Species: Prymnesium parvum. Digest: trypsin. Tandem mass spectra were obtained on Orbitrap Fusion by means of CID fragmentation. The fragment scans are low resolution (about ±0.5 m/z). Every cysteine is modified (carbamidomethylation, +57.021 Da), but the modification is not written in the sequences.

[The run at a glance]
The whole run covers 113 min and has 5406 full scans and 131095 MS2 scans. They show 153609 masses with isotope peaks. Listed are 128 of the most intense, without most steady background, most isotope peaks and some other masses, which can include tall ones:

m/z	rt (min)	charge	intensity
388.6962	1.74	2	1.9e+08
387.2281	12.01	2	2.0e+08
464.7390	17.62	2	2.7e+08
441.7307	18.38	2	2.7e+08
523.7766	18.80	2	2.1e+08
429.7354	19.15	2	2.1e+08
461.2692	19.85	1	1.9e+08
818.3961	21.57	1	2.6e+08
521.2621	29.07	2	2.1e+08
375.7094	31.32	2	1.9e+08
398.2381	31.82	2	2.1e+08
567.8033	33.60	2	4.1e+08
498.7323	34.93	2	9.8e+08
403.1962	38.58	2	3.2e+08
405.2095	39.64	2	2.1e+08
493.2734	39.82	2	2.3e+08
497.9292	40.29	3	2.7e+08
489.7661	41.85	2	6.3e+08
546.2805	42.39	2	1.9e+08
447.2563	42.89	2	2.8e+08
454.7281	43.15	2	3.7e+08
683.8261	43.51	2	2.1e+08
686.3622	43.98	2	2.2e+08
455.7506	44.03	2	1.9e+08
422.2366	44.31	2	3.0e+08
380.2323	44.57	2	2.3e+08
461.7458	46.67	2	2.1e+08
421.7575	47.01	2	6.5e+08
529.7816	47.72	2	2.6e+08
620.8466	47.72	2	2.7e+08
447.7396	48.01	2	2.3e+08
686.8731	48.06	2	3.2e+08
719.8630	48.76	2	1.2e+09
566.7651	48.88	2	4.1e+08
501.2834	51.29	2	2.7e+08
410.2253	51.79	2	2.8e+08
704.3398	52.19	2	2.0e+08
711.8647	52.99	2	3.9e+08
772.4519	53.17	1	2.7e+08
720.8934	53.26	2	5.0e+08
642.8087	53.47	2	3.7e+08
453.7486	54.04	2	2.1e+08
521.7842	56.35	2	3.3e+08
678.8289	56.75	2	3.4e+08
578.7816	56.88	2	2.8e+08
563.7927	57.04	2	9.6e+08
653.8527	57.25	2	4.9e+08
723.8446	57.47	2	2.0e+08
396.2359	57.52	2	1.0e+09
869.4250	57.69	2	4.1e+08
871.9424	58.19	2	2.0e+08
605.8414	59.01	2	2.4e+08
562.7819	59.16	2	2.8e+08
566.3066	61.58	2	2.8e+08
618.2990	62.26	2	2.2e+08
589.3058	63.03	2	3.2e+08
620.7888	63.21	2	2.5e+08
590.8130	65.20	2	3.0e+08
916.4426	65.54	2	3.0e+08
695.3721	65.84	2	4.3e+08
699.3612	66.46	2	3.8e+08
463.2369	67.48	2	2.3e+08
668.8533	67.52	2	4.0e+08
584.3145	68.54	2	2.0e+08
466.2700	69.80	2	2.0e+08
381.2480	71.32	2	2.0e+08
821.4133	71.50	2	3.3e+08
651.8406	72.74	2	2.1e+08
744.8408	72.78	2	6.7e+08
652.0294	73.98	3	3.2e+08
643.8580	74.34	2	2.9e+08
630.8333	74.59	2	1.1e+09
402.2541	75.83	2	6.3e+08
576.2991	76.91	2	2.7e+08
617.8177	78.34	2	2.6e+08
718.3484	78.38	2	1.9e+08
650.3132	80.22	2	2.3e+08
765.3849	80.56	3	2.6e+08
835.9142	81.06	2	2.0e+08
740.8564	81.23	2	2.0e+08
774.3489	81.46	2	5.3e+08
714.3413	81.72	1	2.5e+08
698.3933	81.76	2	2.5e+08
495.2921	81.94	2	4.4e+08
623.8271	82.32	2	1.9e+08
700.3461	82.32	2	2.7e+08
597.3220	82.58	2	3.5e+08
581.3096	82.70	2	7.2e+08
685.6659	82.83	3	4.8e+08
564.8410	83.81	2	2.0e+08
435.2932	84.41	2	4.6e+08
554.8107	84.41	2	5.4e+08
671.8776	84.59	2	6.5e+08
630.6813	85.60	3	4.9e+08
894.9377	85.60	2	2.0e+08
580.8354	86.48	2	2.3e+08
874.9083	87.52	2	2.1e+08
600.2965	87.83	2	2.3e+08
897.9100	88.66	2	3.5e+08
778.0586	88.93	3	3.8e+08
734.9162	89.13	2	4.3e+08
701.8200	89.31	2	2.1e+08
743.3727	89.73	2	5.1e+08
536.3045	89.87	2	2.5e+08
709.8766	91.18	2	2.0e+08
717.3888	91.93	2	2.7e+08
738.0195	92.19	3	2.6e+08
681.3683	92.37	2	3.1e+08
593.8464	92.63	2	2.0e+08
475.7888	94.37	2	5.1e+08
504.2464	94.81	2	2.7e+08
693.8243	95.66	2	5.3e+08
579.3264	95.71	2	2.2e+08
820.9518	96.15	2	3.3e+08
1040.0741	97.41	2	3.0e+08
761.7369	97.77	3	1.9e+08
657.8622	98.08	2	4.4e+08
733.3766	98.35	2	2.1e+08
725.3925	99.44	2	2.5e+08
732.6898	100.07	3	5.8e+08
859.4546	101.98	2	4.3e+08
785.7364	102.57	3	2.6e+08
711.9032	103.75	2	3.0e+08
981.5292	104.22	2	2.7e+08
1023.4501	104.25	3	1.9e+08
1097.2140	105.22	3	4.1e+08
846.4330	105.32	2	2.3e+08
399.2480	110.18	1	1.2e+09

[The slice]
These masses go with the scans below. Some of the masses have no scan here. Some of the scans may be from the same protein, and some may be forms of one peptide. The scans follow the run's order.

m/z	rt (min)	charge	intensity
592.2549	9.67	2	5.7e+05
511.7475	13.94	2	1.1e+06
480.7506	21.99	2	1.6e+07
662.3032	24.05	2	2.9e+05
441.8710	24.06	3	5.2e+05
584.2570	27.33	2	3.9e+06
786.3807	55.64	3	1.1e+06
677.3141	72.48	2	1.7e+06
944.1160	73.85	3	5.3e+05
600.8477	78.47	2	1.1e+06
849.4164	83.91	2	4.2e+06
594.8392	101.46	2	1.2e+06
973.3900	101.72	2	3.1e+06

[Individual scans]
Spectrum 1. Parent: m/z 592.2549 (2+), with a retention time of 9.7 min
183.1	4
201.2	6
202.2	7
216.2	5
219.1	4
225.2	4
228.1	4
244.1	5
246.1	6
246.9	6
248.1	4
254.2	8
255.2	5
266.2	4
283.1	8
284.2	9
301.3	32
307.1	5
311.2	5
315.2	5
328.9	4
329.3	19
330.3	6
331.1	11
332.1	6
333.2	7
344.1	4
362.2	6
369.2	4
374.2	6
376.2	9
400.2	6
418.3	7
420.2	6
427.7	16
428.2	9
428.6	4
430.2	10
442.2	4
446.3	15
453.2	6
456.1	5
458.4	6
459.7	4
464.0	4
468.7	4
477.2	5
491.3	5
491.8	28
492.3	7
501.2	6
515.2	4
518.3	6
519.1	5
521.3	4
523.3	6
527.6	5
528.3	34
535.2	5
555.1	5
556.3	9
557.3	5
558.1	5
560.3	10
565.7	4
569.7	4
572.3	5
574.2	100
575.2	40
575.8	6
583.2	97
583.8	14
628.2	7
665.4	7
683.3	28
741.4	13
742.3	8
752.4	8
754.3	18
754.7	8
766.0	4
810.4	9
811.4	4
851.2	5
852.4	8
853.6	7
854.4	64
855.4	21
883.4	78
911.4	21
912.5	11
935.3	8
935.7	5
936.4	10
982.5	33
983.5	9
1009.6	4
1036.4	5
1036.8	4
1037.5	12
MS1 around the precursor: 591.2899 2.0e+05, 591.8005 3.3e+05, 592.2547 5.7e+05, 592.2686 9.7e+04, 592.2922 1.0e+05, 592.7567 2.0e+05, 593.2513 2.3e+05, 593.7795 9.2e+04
Candidates:
- NSVEACM(+15.99)QTK: 0.99
Protein: Redoxin domain-containing protein (AB1Y20_017343, A0AB34JK80)
Peaks accounted for: 248.1 [y2]; 376.2 [y3]; 523.3 [y4]; 683.3 [y5]; 754.3 [y6]; 883.4 [y7]; 982.5 [y8]; 491.8 [y8 2+]; 202.2 [b2]; 301.3 [b3]; 430.2 [b4]; 501.2 [b5]; 936.4 [b8]; 1037.5 [b9]; 665.4 [y5-H2O]; 283.1 [b3-H2O]; 284.2 [b3-NH3]; 583.2 [precursor-H2O 2+]; 983.5 [y8 iso1]

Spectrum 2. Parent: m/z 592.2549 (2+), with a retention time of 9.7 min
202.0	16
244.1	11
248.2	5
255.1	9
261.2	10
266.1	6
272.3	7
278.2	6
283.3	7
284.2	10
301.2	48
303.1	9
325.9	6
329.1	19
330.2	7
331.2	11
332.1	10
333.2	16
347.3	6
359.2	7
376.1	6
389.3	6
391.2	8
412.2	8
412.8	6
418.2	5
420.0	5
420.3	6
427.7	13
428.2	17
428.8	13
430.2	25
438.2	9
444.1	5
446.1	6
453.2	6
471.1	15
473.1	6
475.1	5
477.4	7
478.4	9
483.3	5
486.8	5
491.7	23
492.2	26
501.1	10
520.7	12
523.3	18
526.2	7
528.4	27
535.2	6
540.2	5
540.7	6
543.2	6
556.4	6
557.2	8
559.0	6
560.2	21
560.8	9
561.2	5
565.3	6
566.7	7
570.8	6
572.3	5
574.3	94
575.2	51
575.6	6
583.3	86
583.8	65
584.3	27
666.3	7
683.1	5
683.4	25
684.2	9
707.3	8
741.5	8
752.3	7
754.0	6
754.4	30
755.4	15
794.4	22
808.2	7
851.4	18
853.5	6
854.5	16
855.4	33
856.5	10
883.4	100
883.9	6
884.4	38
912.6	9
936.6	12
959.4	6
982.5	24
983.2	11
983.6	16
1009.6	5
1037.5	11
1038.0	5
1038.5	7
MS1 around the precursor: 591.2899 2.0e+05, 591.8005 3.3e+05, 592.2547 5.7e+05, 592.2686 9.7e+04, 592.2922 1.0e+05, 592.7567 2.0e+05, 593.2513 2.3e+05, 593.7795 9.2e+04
Same precursor as scan 1 and at about the same time. Shared peaks include that scan's b9, y2, y3, y4, y5, y6, y7 and y8.
Candidates:
- NSVEACM(+15.99)QTK: 0.99
Protein: Redoxin domain-containing protein (AB1Y20_017343, A0AB34JK80)
Peaks accounted for: 248.2 [y2]; 376.1 [y3]; 523.3 [y4]; 683.4 [y5]; 754.4 [y6]; 883.4 [y7]; 982.5 [y8]; 202.0 [b2]; 301.2 [b3]; 430.2 [b4]; 501.1 [b5]; 808.2 [b7]; 936.6 [b8]; 1037.5 [b9]; 666.3 [y5-NH3]; 283.3 [b3-H2O]; 284.2 [b3-NH3]; 412.2 [b4-H2O]; 583.3 [precursor-H2O 2+]; 755.4 [y6 iso1]

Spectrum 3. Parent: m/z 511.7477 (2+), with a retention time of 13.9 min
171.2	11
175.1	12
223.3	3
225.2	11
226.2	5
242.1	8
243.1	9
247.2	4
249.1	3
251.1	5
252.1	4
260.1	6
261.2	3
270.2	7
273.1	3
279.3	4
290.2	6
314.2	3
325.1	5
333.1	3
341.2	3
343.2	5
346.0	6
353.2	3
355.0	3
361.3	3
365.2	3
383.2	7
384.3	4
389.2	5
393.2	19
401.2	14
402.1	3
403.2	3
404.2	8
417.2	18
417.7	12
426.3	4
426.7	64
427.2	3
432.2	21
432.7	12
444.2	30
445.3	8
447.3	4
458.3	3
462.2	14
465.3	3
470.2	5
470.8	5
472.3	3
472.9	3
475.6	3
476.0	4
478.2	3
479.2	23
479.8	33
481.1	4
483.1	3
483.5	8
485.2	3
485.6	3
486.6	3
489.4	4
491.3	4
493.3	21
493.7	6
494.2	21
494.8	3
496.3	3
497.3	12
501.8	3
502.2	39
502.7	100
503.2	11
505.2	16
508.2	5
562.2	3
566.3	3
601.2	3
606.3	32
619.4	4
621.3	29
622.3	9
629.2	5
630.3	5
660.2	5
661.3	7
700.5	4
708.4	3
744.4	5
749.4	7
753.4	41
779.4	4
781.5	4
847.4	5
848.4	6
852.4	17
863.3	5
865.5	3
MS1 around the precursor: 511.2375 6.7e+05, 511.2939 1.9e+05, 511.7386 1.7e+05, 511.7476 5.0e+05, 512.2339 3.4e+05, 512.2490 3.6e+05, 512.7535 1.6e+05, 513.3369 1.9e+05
Candidates:
- VAVM(+15.99)TTNDR: 0.99
Protein: Redoxin domain-containing protein (AB1Y20_017343, A0AB34JK80)
Peaks accounted for: 175.1 [y1]; 290.2 [y2]; 404.2 [y3]; 505.2 [y4]; 606.3 [y5]; 753.4 [y6]; 852.4 [y7]; 426.7 [y7 2+]; 462.2 [y8 2+]; 171.2 [b2]; 270.2 [b3]; 417.2 [b4]; 619.4 [b6]; 848.4 [b8]; 273.1 [y2-NH3]; 502.7 [precursor-H2O 2+]

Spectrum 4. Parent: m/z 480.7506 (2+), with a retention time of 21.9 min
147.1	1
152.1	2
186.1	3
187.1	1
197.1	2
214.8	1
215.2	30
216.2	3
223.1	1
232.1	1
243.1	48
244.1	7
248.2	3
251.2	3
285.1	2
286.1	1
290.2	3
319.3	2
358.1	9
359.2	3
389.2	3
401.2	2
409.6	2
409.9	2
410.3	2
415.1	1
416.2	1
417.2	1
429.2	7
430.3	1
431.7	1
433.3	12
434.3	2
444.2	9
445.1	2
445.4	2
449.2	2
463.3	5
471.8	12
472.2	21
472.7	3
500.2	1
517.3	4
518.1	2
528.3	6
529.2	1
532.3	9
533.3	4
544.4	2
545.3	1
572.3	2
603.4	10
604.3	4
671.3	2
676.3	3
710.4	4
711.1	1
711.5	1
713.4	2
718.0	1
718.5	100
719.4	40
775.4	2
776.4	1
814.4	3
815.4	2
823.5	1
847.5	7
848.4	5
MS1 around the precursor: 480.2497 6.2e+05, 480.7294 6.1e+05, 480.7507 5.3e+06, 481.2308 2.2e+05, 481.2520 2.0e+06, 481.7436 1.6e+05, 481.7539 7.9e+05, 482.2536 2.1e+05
Candidates:
- LESVVEER: 0.40
- another sequence or form: 0.60
Protein: Uncharacterized protein (AB1Y20_000930, A0AB34KBU6), if the peptide is right
Peaks accounted for: 433.3 [y3]; 532.3 [y4]; 718.5 [y6]; 847.5 [y7]; 243.1 [b2]; 429.2 [b4]; 528.3 [b5]; 215.2 [a2]; 471.8 [precursor-H2O 2+]; 430.3 [b4 iso1]; 434.3 [y3 iso1]; 529.2 [b5 iso1]; 533.3 [y4 iso1]; 719.4 [y6 iso1]; 848.4 [y7 iso1]

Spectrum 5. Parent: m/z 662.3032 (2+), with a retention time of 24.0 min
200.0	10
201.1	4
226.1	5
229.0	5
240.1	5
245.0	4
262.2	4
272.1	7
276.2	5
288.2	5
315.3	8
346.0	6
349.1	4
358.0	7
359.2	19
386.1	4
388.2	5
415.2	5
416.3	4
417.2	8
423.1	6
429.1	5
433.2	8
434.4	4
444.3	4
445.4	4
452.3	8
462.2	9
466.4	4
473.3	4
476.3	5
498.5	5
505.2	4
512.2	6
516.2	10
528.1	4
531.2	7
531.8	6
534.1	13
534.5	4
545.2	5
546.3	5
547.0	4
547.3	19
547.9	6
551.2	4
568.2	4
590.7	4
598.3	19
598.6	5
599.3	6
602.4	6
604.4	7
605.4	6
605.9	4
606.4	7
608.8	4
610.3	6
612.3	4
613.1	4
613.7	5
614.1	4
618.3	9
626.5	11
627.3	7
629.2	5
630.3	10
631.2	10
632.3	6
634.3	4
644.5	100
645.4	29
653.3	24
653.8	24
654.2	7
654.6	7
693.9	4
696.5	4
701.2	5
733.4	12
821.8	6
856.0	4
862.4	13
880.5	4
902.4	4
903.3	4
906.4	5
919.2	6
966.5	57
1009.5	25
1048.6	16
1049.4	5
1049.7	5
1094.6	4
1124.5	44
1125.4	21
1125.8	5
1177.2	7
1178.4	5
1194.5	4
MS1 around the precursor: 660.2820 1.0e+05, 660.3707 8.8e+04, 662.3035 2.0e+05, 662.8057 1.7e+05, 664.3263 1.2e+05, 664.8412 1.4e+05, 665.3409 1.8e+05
Candidates:
- AKDFEEQAEEK: 0.99
Protein: Cation/H+ exchanger domain-containing protein (AB1Y20_022415, A0AB34JJI6)
Peaks accounted for: 276.2 [y2]; 476.3 [y4]; 733.4 [y6]; 862.4 [y7]; 1009.5 [y8]; 1124.5 [y9]; 200.0 [b2]; 315.3 [b3]; 462.2 [b4]; 1048.6 [b9]; 388.2 [y3-NH3]; 444.3 [b4-H2O]; 902.4 [b8-NH3]; 653.3 [precursor-H2O 2+]; 1049.4 [b9 iso1]; 1125.4 [y9 iso1]

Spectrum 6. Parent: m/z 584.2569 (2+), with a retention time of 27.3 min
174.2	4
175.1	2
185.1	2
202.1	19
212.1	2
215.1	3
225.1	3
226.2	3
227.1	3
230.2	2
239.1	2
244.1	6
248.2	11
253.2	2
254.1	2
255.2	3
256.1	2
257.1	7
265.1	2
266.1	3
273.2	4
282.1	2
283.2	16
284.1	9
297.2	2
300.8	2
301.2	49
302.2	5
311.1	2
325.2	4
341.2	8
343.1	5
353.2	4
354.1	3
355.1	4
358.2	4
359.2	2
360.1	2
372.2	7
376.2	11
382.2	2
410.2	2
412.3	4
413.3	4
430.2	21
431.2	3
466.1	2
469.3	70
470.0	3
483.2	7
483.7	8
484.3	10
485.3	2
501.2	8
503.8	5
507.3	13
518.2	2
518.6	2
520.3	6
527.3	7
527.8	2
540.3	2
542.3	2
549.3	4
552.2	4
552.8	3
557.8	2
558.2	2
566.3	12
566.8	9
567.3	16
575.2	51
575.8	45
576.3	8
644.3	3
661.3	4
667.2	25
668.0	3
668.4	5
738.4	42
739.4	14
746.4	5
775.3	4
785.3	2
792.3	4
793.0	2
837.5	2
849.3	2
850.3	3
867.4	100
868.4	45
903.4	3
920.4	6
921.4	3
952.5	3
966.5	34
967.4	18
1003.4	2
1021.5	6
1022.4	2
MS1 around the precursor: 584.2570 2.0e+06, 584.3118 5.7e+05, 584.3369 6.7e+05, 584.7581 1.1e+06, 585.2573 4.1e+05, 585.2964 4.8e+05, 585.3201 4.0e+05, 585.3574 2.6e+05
Compared with scan 1, the neutral mass is about 16.00 Da lighter. The peaks in common include that scan's b2, b3, b4, b5, y2 and y3. Moved by the same mass: scan 1's b8 to 920.4, b9 to 1021.5, y4 to 507.3, y5 to 667.2, y6 to 738.4.
Candidates:
- NSVEACMQTK: 0.99
Protein: Redoxin domain-containing protein (AB1Y20_017343, A0AB34JK80)
Peaks accounted for: 248.2 [y2]; 376.2 [y3]; 507.3 [y4]; 667.2 [y5]; 738.4 [y6]; 867.4 [y7]; 966.5 [y8]; 483.7 [y8 2+]; 527.3 [y9 2+]; 202.1 [b2]; 301.2 [b3]; 430.2 [b4]; 501.2 [b5]; 661.3 [b6]; 792.3 [b7]; 920.4 [b8]; 1021.5 [b9]; 358.2 [y3-H2O]; 849.3 [y7-H2O]; 185.1 [b2-NH3]; 283.2 [b3-H2O]; 483.2 [b5-H2O]; 484.3 [b5-NH3]; 644.3 [b6-NH3]; 775.3 [b7-NH3]; 903.4 [b8-NH3]; 174.2 [a2]; 273.2 [a3]; 575.2 [precursor-H2O 2+]; 431.2 [b4 iso1]; 485.3 [b5-NH3 iso1]; 739.4 [y6 iso1]; 868.4 [y7 iso1]; 921.4 [b8 iso1]; 967.4 [y8 iso1]; 1022.4 [b9 iso1]

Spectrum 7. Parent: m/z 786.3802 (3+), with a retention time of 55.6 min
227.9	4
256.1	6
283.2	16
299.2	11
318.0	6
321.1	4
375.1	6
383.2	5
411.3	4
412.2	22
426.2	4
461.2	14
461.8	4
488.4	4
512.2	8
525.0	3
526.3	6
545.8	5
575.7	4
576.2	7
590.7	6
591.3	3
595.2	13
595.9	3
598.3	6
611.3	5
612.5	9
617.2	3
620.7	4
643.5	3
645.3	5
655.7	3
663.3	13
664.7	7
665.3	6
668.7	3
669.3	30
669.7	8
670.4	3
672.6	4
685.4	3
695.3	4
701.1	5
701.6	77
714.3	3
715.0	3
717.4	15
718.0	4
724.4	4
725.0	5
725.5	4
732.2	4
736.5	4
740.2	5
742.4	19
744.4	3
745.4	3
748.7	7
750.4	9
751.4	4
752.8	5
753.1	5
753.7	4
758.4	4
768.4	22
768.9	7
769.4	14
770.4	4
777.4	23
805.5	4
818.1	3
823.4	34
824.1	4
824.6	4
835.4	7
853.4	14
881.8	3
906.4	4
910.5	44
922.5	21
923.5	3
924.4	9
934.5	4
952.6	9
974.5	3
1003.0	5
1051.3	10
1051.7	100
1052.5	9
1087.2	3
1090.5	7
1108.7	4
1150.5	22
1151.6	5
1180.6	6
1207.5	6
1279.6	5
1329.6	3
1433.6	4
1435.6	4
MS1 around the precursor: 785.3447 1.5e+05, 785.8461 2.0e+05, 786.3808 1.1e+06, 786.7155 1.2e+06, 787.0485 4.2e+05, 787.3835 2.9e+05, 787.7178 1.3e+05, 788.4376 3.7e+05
Candidates:
- (+42.01)-AAAPGKGEEAPSVVEVCSDGTKR: 0.99
Protein: Uncharacterized protein (AB1Y20_009909, A0AB34K5R6)
Peaks accounted for: 461.2 [y4]; 663.3 [y6]; 823.4 [y7]; 412.2 [y7 2+]; 922.5 [y8]; 1150.5 [y10]; 1433.6 [y13]; 717.4 [y13 2+]; 910.5 [y17 2+]; 974.5 [y18 2+]; 1003.0 [y19 2+]; 1051.7 [y20 2+]; 701.6 [y20 3+]; 1087.2 [y21 2+]; 256.1 [b3]; 595.2 [b7]; 724.4 [b8]; 853.4 [b9]; 924.4 [b10]; 1207.5 [b13]; 835.4 [b9-H2O]; 906.4 [b10-H2O]; 1090.5 [b12-H2O]; 669.3 [y12 2+ or y19 3+]; 923.5 [y8 iso1]; 1151.6 [y10 iso1]

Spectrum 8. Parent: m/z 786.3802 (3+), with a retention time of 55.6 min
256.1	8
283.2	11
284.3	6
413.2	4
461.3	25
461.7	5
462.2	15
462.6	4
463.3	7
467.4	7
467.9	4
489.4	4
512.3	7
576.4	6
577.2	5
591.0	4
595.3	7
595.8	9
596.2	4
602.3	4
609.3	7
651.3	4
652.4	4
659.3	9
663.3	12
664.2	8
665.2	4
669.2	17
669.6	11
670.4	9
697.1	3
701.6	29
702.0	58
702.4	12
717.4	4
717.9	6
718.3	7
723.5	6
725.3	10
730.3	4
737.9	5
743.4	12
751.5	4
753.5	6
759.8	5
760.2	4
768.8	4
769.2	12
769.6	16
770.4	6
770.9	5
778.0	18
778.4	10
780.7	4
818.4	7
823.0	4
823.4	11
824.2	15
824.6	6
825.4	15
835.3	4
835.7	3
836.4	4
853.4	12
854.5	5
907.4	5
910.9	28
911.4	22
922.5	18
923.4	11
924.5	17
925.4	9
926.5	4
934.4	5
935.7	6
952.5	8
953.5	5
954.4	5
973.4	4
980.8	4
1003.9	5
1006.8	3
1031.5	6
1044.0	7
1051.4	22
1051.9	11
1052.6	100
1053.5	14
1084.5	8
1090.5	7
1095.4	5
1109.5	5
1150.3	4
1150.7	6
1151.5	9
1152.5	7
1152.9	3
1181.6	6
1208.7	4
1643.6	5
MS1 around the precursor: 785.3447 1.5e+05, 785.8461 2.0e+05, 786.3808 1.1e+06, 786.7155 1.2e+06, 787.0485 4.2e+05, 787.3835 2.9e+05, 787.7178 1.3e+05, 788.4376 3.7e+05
The same precursor as scan 7 and at about the same time. The peaks in common include that scan's y4, y6, y7, y8, y13 2+, y17 2+, y20 2+ and y20 3+.
Candidates:
- (+42.01)-AAAPGKGEEAPSVVEVCSDGTKR: 0.99
Protein: Uncharacterized protein (AB1Y20_009909, A0AB34K5R6)
Peaks accounted for: 461.3 [y4]; 576.4 [y5]; 663.3 [y6]; 823.4 [y7]; 922.5 [y8]; 1051.4 [y9]; 717.4 [y13 2+]; 910.9 [y17 2+]; 1051.9 [y20 2+]; 701.6 [y20 3+]; 725.3 [y21 3+]; 256.1 [b3]; 595.3 [b7]; 853.4 [b9]; 924.5 [b10]; 1090.5 [b12-H2O]; 595.8 [b13-NH3 2+ or b13-H2O 2+]; 669.2 [y19 3+ or y12 2+]; 854.5 [b9 iso1]; 923.4 [y8 iso1]; 925.4 [b10 iso1]

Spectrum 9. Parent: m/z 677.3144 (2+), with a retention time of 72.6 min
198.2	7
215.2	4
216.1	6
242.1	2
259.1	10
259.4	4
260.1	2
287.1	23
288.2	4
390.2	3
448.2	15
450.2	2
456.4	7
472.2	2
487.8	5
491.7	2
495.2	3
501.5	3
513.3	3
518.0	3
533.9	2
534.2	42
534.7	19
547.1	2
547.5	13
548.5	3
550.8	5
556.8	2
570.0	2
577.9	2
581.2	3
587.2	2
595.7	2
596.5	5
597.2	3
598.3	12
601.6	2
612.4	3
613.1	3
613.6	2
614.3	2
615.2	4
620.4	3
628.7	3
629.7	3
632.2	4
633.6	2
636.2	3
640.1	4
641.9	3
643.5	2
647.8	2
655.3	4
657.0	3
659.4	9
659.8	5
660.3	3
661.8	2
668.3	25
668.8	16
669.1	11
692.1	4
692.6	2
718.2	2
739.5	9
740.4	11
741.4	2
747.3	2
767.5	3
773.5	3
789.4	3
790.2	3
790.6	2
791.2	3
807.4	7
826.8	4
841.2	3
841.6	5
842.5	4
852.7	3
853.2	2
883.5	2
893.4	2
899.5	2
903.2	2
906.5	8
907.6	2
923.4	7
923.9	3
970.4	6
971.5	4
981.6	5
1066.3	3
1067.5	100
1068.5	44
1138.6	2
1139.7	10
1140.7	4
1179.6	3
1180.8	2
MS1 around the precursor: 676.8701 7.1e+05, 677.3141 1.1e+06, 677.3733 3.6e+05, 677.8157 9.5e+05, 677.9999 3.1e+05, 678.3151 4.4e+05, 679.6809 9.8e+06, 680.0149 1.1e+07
Candidates:
- ASGAPEYMVCIR: 0.99
Protein: PS II complex 12 kDa extrinsic protein (AB1Y20_003312, A0AB34JB79)
Peaks accounted for: 448.2 [y3]; 547.5 [y4]; 841.6 [y6]; 970.4 [y7]; 1067.5 [y8]; 534.2 [y8 2+]; 1138.6 [y9]; 598.3 [y10 2+]; 216.1 [b3]; 287.1 [b4]; 513.3 [b6]; 807.4 [b8]; 906.5 [b9]; 1066.3 [b10]; 1179.6 [b11]; 198.2 [b3-H2O]; 495.2 [b6-H2O]; 789.4 [b8-H2O]; 259.1 [a4]; 668.3 [precursor-H2O 2+]; 548.5 [y4 iso1]; 907.6 [b9 iso1]; 971.5 [y7 iso1]; 1068.5 [y8 iso1]

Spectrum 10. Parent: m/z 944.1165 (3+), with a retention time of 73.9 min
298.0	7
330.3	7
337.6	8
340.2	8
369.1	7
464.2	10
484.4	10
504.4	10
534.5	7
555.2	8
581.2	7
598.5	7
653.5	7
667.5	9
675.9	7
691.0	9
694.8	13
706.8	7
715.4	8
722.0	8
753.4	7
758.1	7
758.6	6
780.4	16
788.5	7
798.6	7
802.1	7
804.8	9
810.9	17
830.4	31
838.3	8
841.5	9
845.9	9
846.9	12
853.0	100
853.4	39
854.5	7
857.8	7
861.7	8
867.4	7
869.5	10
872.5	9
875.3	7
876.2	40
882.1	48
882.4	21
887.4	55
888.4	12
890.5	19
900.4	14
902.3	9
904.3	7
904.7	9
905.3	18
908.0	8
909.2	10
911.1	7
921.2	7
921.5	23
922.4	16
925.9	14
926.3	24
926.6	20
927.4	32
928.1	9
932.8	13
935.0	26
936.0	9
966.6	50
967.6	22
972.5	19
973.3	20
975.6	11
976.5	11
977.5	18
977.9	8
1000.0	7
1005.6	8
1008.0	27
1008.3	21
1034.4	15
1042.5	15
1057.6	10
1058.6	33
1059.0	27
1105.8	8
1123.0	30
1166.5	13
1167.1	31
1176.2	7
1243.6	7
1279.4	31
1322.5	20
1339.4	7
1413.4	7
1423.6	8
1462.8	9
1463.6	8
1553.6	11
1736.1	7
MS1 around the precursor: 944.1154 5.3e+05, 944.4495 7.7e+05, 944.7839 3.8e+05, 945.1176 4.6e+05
Candidates:
- MAAAARAAYEEPRVAAAEDSGSAGSAPPR: 0.45
- another sequence or form: 0.55
Protein: Beta-catenin-interacting ICAT domain-containing protein (AB1Y20_023460, A0AB34JGX1), if the peptide is right
Peaks accounted for: 369.1 [y3]; 722.0 [y16 2+]; 977.5 [y20 2+]; 1058.6 [y21 2+]; 1243.6 [y25 2+]; 1279.4 [y26 2+]; 853.0 [y26 3+]; 694.8 [b13 2+]; 780.4 [b15 2+]; 973.3 [b19 2+]; 555.2 [b6-NH3]

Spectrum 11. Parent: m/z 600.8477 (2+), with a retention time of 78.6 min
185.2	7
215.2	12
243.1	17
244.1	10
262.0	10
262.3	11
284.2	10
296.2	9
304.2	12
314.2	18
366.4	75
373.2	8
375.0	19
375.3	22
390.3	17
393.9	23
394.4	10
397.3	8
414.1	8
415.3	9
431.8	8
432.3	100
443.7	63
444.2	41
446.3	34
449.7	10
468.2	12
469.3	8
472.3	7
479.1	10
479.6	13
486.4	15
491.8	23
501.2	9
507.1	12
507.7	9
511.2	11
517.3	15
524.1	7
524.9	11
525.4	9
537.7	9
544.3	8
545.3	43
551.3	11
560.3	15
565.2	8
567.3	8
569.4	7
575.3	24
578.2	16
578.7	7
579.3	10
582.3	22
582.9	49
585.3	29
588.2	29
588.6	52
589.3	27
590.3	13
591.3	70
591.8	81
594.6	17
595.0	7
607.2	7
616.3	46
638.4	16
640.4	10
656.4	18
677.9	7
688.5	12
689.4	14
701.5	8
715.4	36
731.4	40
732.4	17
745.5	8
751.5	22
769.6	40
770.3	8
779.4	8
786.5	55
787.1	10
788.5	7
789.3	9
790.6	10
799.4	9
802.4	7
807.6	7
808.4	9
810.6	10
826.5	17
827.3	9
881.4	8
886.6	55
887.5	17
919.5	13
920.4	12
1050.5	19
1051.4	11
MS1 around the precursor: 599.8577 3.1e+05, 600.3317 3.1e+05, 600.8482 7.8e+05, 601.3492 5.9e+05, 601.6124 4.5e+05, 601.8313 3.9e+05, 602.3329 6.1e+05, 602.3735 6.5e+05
Candidates:
- LSTIAVALGAER: 0.98
Protein: Phosphatase PP2A regulatory subunit A/Splicing factor 3B subunit 1-like HEAT repeat domain-containing protein (AB1Y20_015102, A0AB34K1J9)
Peaks accounted for: 304.2 [y2]; 375.3 [y3]; 432.3 [y4]; 545.3 [y5]; 616.3 [y6]; 715.4 [y7]; 786.5 [y8]; 393.9 [y8 2+]; 544.3 [y11 2+]; 415.3 [b4]; 486.4 [b5]; 585.3 [b6]; 656.4 [b7]; 769.6 [b8]; 826.5 [b9]; 284.2 [b3-H2O]; 397.3 [b4-H2O]; 567.3 [b6-H2O]; 638.4 [b7-H2O]; 751.5 [b8-H2O]; 591.8 [precursor-H2O 2+]; 827.3 [b9 iso1]

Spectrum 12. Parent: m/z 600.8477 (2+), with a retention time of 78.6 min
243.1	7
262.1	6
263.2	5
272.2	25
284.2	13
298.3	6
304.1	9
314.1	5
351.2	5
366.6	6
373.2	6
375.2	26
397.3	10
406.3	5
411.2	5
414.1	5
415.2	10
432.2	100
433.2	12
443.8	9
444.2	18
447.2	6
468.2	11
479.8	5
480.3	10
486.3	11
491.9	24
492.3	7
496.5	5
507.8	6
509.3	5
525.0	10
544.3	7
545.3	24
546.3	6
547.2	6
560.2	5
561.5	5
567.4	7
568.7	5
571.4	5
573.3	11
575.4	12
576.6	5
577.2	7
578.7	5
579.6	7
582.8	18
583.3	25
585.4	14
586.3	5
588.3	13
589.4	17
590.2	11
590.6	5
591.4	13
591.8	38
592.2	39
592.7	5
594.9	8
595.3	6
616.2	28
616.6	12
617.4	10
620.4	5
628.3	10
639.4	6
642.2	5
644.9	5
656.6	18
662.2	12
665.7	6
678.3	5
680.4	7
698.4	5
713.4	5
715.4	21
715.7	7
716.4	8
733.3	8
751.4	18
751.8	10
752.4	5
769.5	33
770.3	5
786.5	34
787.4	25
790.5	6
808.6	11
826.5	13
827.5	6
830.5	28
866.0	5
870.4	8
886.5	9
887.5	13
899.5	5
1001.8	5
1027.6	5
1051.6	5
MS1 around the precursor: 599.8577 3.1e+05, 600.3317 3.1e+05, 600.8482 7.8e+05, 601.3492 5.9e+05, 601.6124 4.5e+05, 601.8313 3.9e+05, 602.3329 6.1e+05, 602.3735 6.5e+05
The same precursor as scan 11 and at about the same time. The peaks in common include scan 11's b9, y2, y3, y4, y5, y6, y7 and y8.
Candidates:
- LSTIAVALGAER: 0.99
Protein: Phosphatase PP2A regulatory subunit A/Splicing factor 3B subunit 1-like HEAT repeat domain-containing protein (AB1Y20_015102, A0AB34K1J9)
Peaks accounted for: 304.1 [y2]; 375.2 [y3]; 432.2 [y4]; 545.3 [y5]; 616.2 [y6]; 715.4 [y7]; 786.5 [y8]; 899.5 [y9]; 486.3 [b5]; 585.4 [b6]; 769.5 [b8]; 826.5 [b9]; 698.4 [y7-NH3]; 284.2 [b3-H2O]; 397.3 [b4-H2O]; 468.2 [b5-H2O]; 567.4 [b6-H2O]; 751.4 [b8-H2O]; 808.6 [b9-H2O]; 415.2 [b4 or y4-NH3]; 592.2 [precursor-H2O 2+]; 433.2 [y4 iso1]; 546.3 [y5 iso1]; 586.3 [b6 iso1]; 770.3 [b8 iso1]; 827.5 [b9 iso1]

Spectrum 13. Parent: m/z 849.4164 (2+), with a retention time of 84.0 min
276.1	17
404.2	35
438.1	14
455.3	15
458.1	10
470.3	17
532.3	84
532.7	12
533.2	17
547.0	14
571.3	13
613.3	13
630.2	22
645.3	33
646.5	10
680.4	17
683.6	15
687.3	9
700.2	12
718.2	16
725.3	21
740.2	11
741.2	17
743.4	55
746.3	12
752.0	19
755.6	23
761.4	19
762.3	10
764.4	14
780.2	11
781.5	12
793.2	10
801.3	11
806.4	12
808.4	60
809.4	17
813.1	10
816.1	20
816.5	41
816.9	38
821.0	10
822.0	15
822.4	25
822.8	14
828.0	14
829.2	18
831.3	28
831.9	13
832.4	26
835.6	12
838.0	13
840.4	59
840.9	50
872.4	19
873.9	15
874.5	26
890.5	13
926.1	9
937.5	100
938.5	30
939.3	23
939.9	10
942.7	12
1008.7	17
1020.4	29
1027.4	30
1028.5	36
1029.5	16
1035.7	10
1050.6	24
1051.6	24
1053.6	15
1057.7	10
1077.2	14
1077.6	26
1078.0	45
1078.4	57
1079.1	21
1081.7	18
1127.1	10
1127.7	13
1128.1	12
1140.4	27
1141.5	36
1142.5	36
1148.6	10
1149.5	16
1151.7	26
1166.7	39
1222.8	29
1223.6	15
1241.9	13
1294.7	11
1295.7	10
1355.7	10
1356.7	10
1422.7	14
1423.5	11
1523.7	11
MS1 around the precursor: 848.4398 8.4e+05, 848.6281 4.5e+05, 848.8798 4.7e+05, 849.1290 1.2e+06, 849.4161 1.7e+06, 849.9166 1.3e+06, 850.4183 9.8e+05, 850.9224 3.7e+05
Candidates:
- STSAEATIEYLQQTR: 0.99
Protein: Redoxin domain-containing protein (AB1Y20_017343, A0AB34JK80)
Peaks accounted for: 404.2 [y3]; 532.3 [y4]; 645.3 [y5]; 808.4 [y6]; 937.5 [y7]; 1050.6 [y8]; 1151.7 [y9]; 1222.8 [y10]; 755.6 [y13 2+]; 761.4 [b8]; 890.5 [b9]; 1053.6 [b10]; 1166.7 [b11]; 1294.7 [b12]; 1523.7 [b14]; 458.1 [b5-H2O]; 743.4 [b8-H2O]; 872.4 [b9-H2O]; 1148.6 [b11-H2O]; 276.1 [b3 or y2]; 1422.7 [y12 or b13]; 840.4 [precursor-H2O 2+]; 762.3 [b8 iso1]; 809.4 [y6 iso1]; 938.5 [y7 iso1]; 1295.7 [b12 iso1]

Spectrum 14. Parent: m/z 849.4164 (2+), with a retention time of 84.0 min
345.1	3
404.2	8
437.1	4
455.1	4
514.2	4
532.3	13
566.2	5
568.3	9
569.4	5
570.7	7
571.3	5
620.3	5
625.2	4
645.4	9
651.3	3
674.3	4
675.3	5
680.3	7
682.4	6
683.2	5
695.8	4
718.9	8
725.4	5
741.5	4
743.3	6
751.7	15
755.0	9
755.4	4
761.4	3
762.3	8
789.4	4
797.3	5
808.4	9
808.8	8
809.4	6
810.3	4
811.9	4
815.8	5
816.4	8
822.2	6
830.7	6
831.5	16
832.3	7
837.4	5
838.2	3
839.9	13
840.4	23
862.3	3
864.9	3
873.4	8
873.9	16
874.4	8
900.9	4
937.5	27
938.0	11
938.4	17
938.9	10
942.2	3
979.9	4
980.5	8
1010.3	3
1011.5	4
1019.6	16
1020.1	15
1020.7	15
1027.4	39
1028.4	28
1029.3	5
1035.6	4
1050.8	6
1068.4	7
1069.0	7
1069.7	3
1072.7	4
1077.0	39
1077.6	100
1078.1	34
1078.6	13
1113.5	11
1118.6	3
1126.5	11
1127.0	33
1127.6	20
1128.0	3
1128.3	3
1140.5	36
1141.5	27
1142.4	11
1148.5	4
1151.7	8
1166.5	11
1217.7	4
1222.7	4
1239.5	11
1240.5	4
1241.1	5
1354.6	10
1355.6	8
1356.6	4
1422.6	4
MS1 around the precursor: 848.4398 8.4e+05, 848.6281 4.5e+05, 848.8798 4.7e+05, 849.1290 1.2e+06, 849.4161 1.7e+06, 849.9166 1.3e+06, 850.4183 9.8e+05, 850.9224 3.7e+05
Same precursor as scan 13 and at about the same time. Recurring here: that scan's b11, y3, y4, y5, y6, y7, y9 and y10.
Candidates:
- STSAEATIEYLQQTR: 0.90
Protein: Redoxin domain-containing protein (AB1Y20_017343, A0AB34JK80)
Peaks accounted for: 404.2 [y3]; 532.3 [y4]; 645.4 [y5]; 808.4 [y6]; 937.5 [y7]; 1151.7 [y9]; 1222.7 [y10]; 761.4 [b8]; 1166.5 [b11]; 514.2 [y4-H2O]; 743.3 [b8-H2O]; 1035.6 [b10-H2O]; 1148.5 [b11-H2O]; 840.4 [precursor-H2O 2+]

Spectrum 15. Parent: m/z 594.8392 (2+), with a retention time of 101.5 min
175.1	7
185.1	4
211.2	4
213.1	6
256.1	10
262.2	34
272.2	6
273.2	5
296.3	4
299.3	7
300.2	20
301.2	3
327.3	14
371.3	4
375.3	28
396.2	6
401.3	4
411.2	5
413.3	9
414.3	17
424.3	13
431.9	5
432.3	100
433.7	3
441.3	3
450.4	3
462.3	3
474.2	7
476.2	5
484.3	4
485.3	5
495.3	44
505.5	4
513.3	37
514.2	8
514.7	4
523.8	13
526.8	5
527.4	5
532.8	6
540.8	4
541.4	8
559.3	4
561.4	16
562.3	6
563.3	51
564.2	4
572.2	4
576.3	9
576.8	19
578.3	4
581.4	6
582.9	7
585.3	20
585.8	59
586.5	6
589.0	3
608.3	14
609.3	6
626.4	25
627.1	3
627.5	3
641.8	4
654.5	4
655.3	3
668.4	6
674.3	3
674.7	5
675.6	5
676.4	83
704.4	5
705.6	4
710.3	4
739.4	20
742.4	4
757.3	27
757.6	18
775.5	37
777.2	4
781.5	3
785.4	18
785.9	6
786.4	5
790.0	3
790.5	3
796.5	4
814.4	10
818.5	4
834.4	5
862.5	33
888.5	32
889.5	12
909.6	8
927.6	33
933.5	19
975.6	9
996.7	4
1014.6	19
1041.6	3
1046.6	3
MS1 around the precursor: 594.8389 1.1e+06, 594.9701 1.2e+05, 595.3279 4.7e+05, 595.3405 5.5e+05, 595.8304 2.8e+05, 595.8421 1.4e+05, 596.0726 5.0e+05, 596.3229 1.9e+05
Candidates:
- AALASVIMGLSR: 0.99
Protein: Phosphatase PP2A regulatory subunit A/Splicing factor 3B subunit 1-like HEAT repeat domain-containing protein (AB1Y20_015102, A0AB34K1J9)
Peaks accounted for: 175.1 [y1]; 262.2 [y2]; 375.3 [y3]; 432.3 [y4]; 563.3 [y5]; 676.4 [y6]; 775.5 [y7]; 862.5 [y8]; 933.5 [y9]; 1046.6 [y10]; 523.8 [y10 2+]; 256.1 [b3]; 327.3 [b4]; 414.3 [b5]; 513.3 [b6]; 626.4 [b7]; 814.4 [b9]; 927.6 [b10]; 1014.6 [b11]; 396.2 [b5-H2O]; 495.3 [b6-H2O]; 608.3 [b7-H2O]; 739.4 [b8-H2O]; 796.5 [b9-H2O]; 909.6 [b10-H2O]; 996.7 [b11-H2O]; 299.3 [a4]; 585.8 [precursor-H2O 2+]; 514.2 [b6 iso1]; 564.2 [y5 iso1]; 609.3 [b7-H2O iso1]

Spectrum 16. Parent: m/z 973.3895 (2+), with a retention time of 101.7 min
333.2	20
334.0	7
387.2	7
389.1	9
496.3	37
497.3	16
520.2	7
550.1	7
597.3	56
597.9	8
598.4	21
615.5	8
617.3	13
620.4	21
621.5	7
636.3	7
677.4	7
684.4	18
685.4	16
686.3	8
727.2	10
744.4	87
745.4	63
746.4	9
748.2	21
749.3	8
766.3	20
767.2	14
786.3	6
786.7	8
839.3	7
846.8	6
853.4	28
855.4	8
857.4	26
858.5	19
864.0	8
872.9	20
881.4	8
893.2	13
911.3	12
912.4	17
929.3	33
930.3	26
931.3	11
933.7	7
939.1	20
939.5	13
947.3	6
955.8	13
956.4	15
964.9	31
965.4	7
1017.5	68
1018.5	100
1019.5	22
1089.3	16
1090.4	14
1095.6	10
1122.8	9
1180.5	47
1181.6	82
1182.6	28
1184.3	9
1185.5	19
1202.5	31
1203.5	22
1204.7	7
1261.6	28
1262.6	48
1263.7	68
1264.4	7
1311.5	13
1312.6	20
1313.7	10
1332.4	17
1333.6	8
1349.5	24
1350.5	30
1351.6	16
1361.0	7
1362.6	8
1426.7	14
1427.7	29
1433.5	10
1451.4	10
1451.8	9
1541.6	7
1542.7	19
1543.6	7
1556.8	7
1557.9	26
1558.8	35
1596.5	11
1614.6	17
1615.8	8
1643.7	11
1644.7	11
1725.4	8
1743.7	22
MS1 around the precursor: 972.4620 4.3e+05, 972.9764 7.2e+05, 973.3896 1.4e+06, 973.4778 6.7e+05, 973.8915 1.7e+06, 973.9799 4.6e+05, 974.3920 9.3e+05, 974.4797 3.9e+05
Candidates:
- SDTTDDMYCIFTYEGK: 0.99
Protein: ADF-H domain-containing protein (AB1Y20_016788, A0AB34IB35)
Peaks accounted for: 333.2 [y3]; 496.3 [y4]; 597.3 [y5]; 744.4 [y6]; 857.4 [y7]; 1017.5 [y8]; 1180.5 [y9]; 1311.5 [y10]; 1426.7 [y11]; 1541.6 [y12]; 1743.7 [y14]; 520.2 [b5]; 766.3 [b7]; 929.3 [b8]; 1089.3 [b9]; 1202.5 [b10]; 1349.5 [b11]; 839.3 [y7-H2O]; 387.2 [b4-H2O]; 617.3 [b6-H2O]; 748.2 [b7-H2O]; 911.3 [b8-H2O]; 1184.3 [b10-H2O]; 497.3 [y4 iso1]; 749.3 [b7-H2O iso1]; 858.5 [y7 iso1]; 1090.4 [b9 iso1]; 1203.5 [b10 iso1]

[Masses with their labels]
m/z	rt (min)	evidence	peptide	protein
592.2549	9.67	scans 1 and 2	NSVEACM(+15.99)QTK	Redoxin domain-containing protein (A0AB34JK80)
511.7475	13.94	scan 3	VAVM(+15.99)TTNDR	Redoxin domain-containing protein (A0AB34JK80)
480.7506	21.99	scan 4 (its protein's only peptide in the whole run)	LESVVEER (only a guess)	Uncharacterized protein (A0AB34KBU6), if the peptide is right (rests on one peptide)
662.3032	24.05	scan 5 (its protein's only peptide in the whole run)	AKDFEEQAEEK	Cation/H+ exchanger domain-containing protein (A0AB34JJI6) (rests on one peptide)
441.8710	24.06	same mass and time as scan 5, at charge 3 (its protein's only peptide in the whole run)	AKDFEEQAEEK	Cation/H+ exchanger domain-containing protein (A0AB34JJI6) (rests on one peptide)
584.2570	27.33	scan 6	NSVEACMQTK	Redoxin domain-containing protein (A0AB34JK80)
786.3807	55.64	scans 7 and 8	(+42.01)-AAAPGKGEEAPSVVEVCSDGTKR	Uncharacterized protein (A0AB34K5R6)
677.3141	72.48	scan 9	ASGAPEYMVCIR	PS II complex 12 kDa extrinsic protein (A0AB34JB79)
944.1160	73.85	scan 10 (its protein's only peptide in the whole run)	MAAAARAAYEEPRVAAAEDSGSAGSAPPR (only a guess)	Beta-catenin-interacting ICAT domain-containing protein (A0AB34JGX1), if the peptide is right (rests on one peptide)
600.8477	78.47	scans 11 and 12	LSTIAVALGAER	Phosphatase PP2A regulatory subunit A/Splicing factor 3B subunit 1-like HEAT repeat domain-containing protein (A0AB34K1J9)
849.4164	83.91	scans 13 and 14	STSAEATIEYLQQTR	Redoxin domain-containing protein (A0AB34JK80)
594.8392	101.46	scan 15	AALASVIMGLSR	Phosphatase PP2A regulatory subunit A/Splicing factor 3B subunit 1-like HEAT repeat domain-containing protein (A0AB34K1J9)
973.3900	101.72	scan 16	SDTTDDMYCIFTYEGK	ADF-H domain-containing protein (A0AB34IB35)

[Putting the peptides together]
- Scans 1, 2, 3, 6, 13 and 14: 3 peptides of Redoxin domain-containing protein (AB1Y20_017343, A0AB34JK80). These scans cover residues 164-172, 180-189 and 246-260 of its 311 residues.
- Scans 11, 12 and 15: 2 peptides of Phosphatase PP2A regulatory subunit A/Splicing factor 3B subunit 1-like HEAT repeat domain-containing protein (AB1Y20_015102, A0AB34K1J9). These scans cover residues 32-43 and 340-351 of its 584 residues.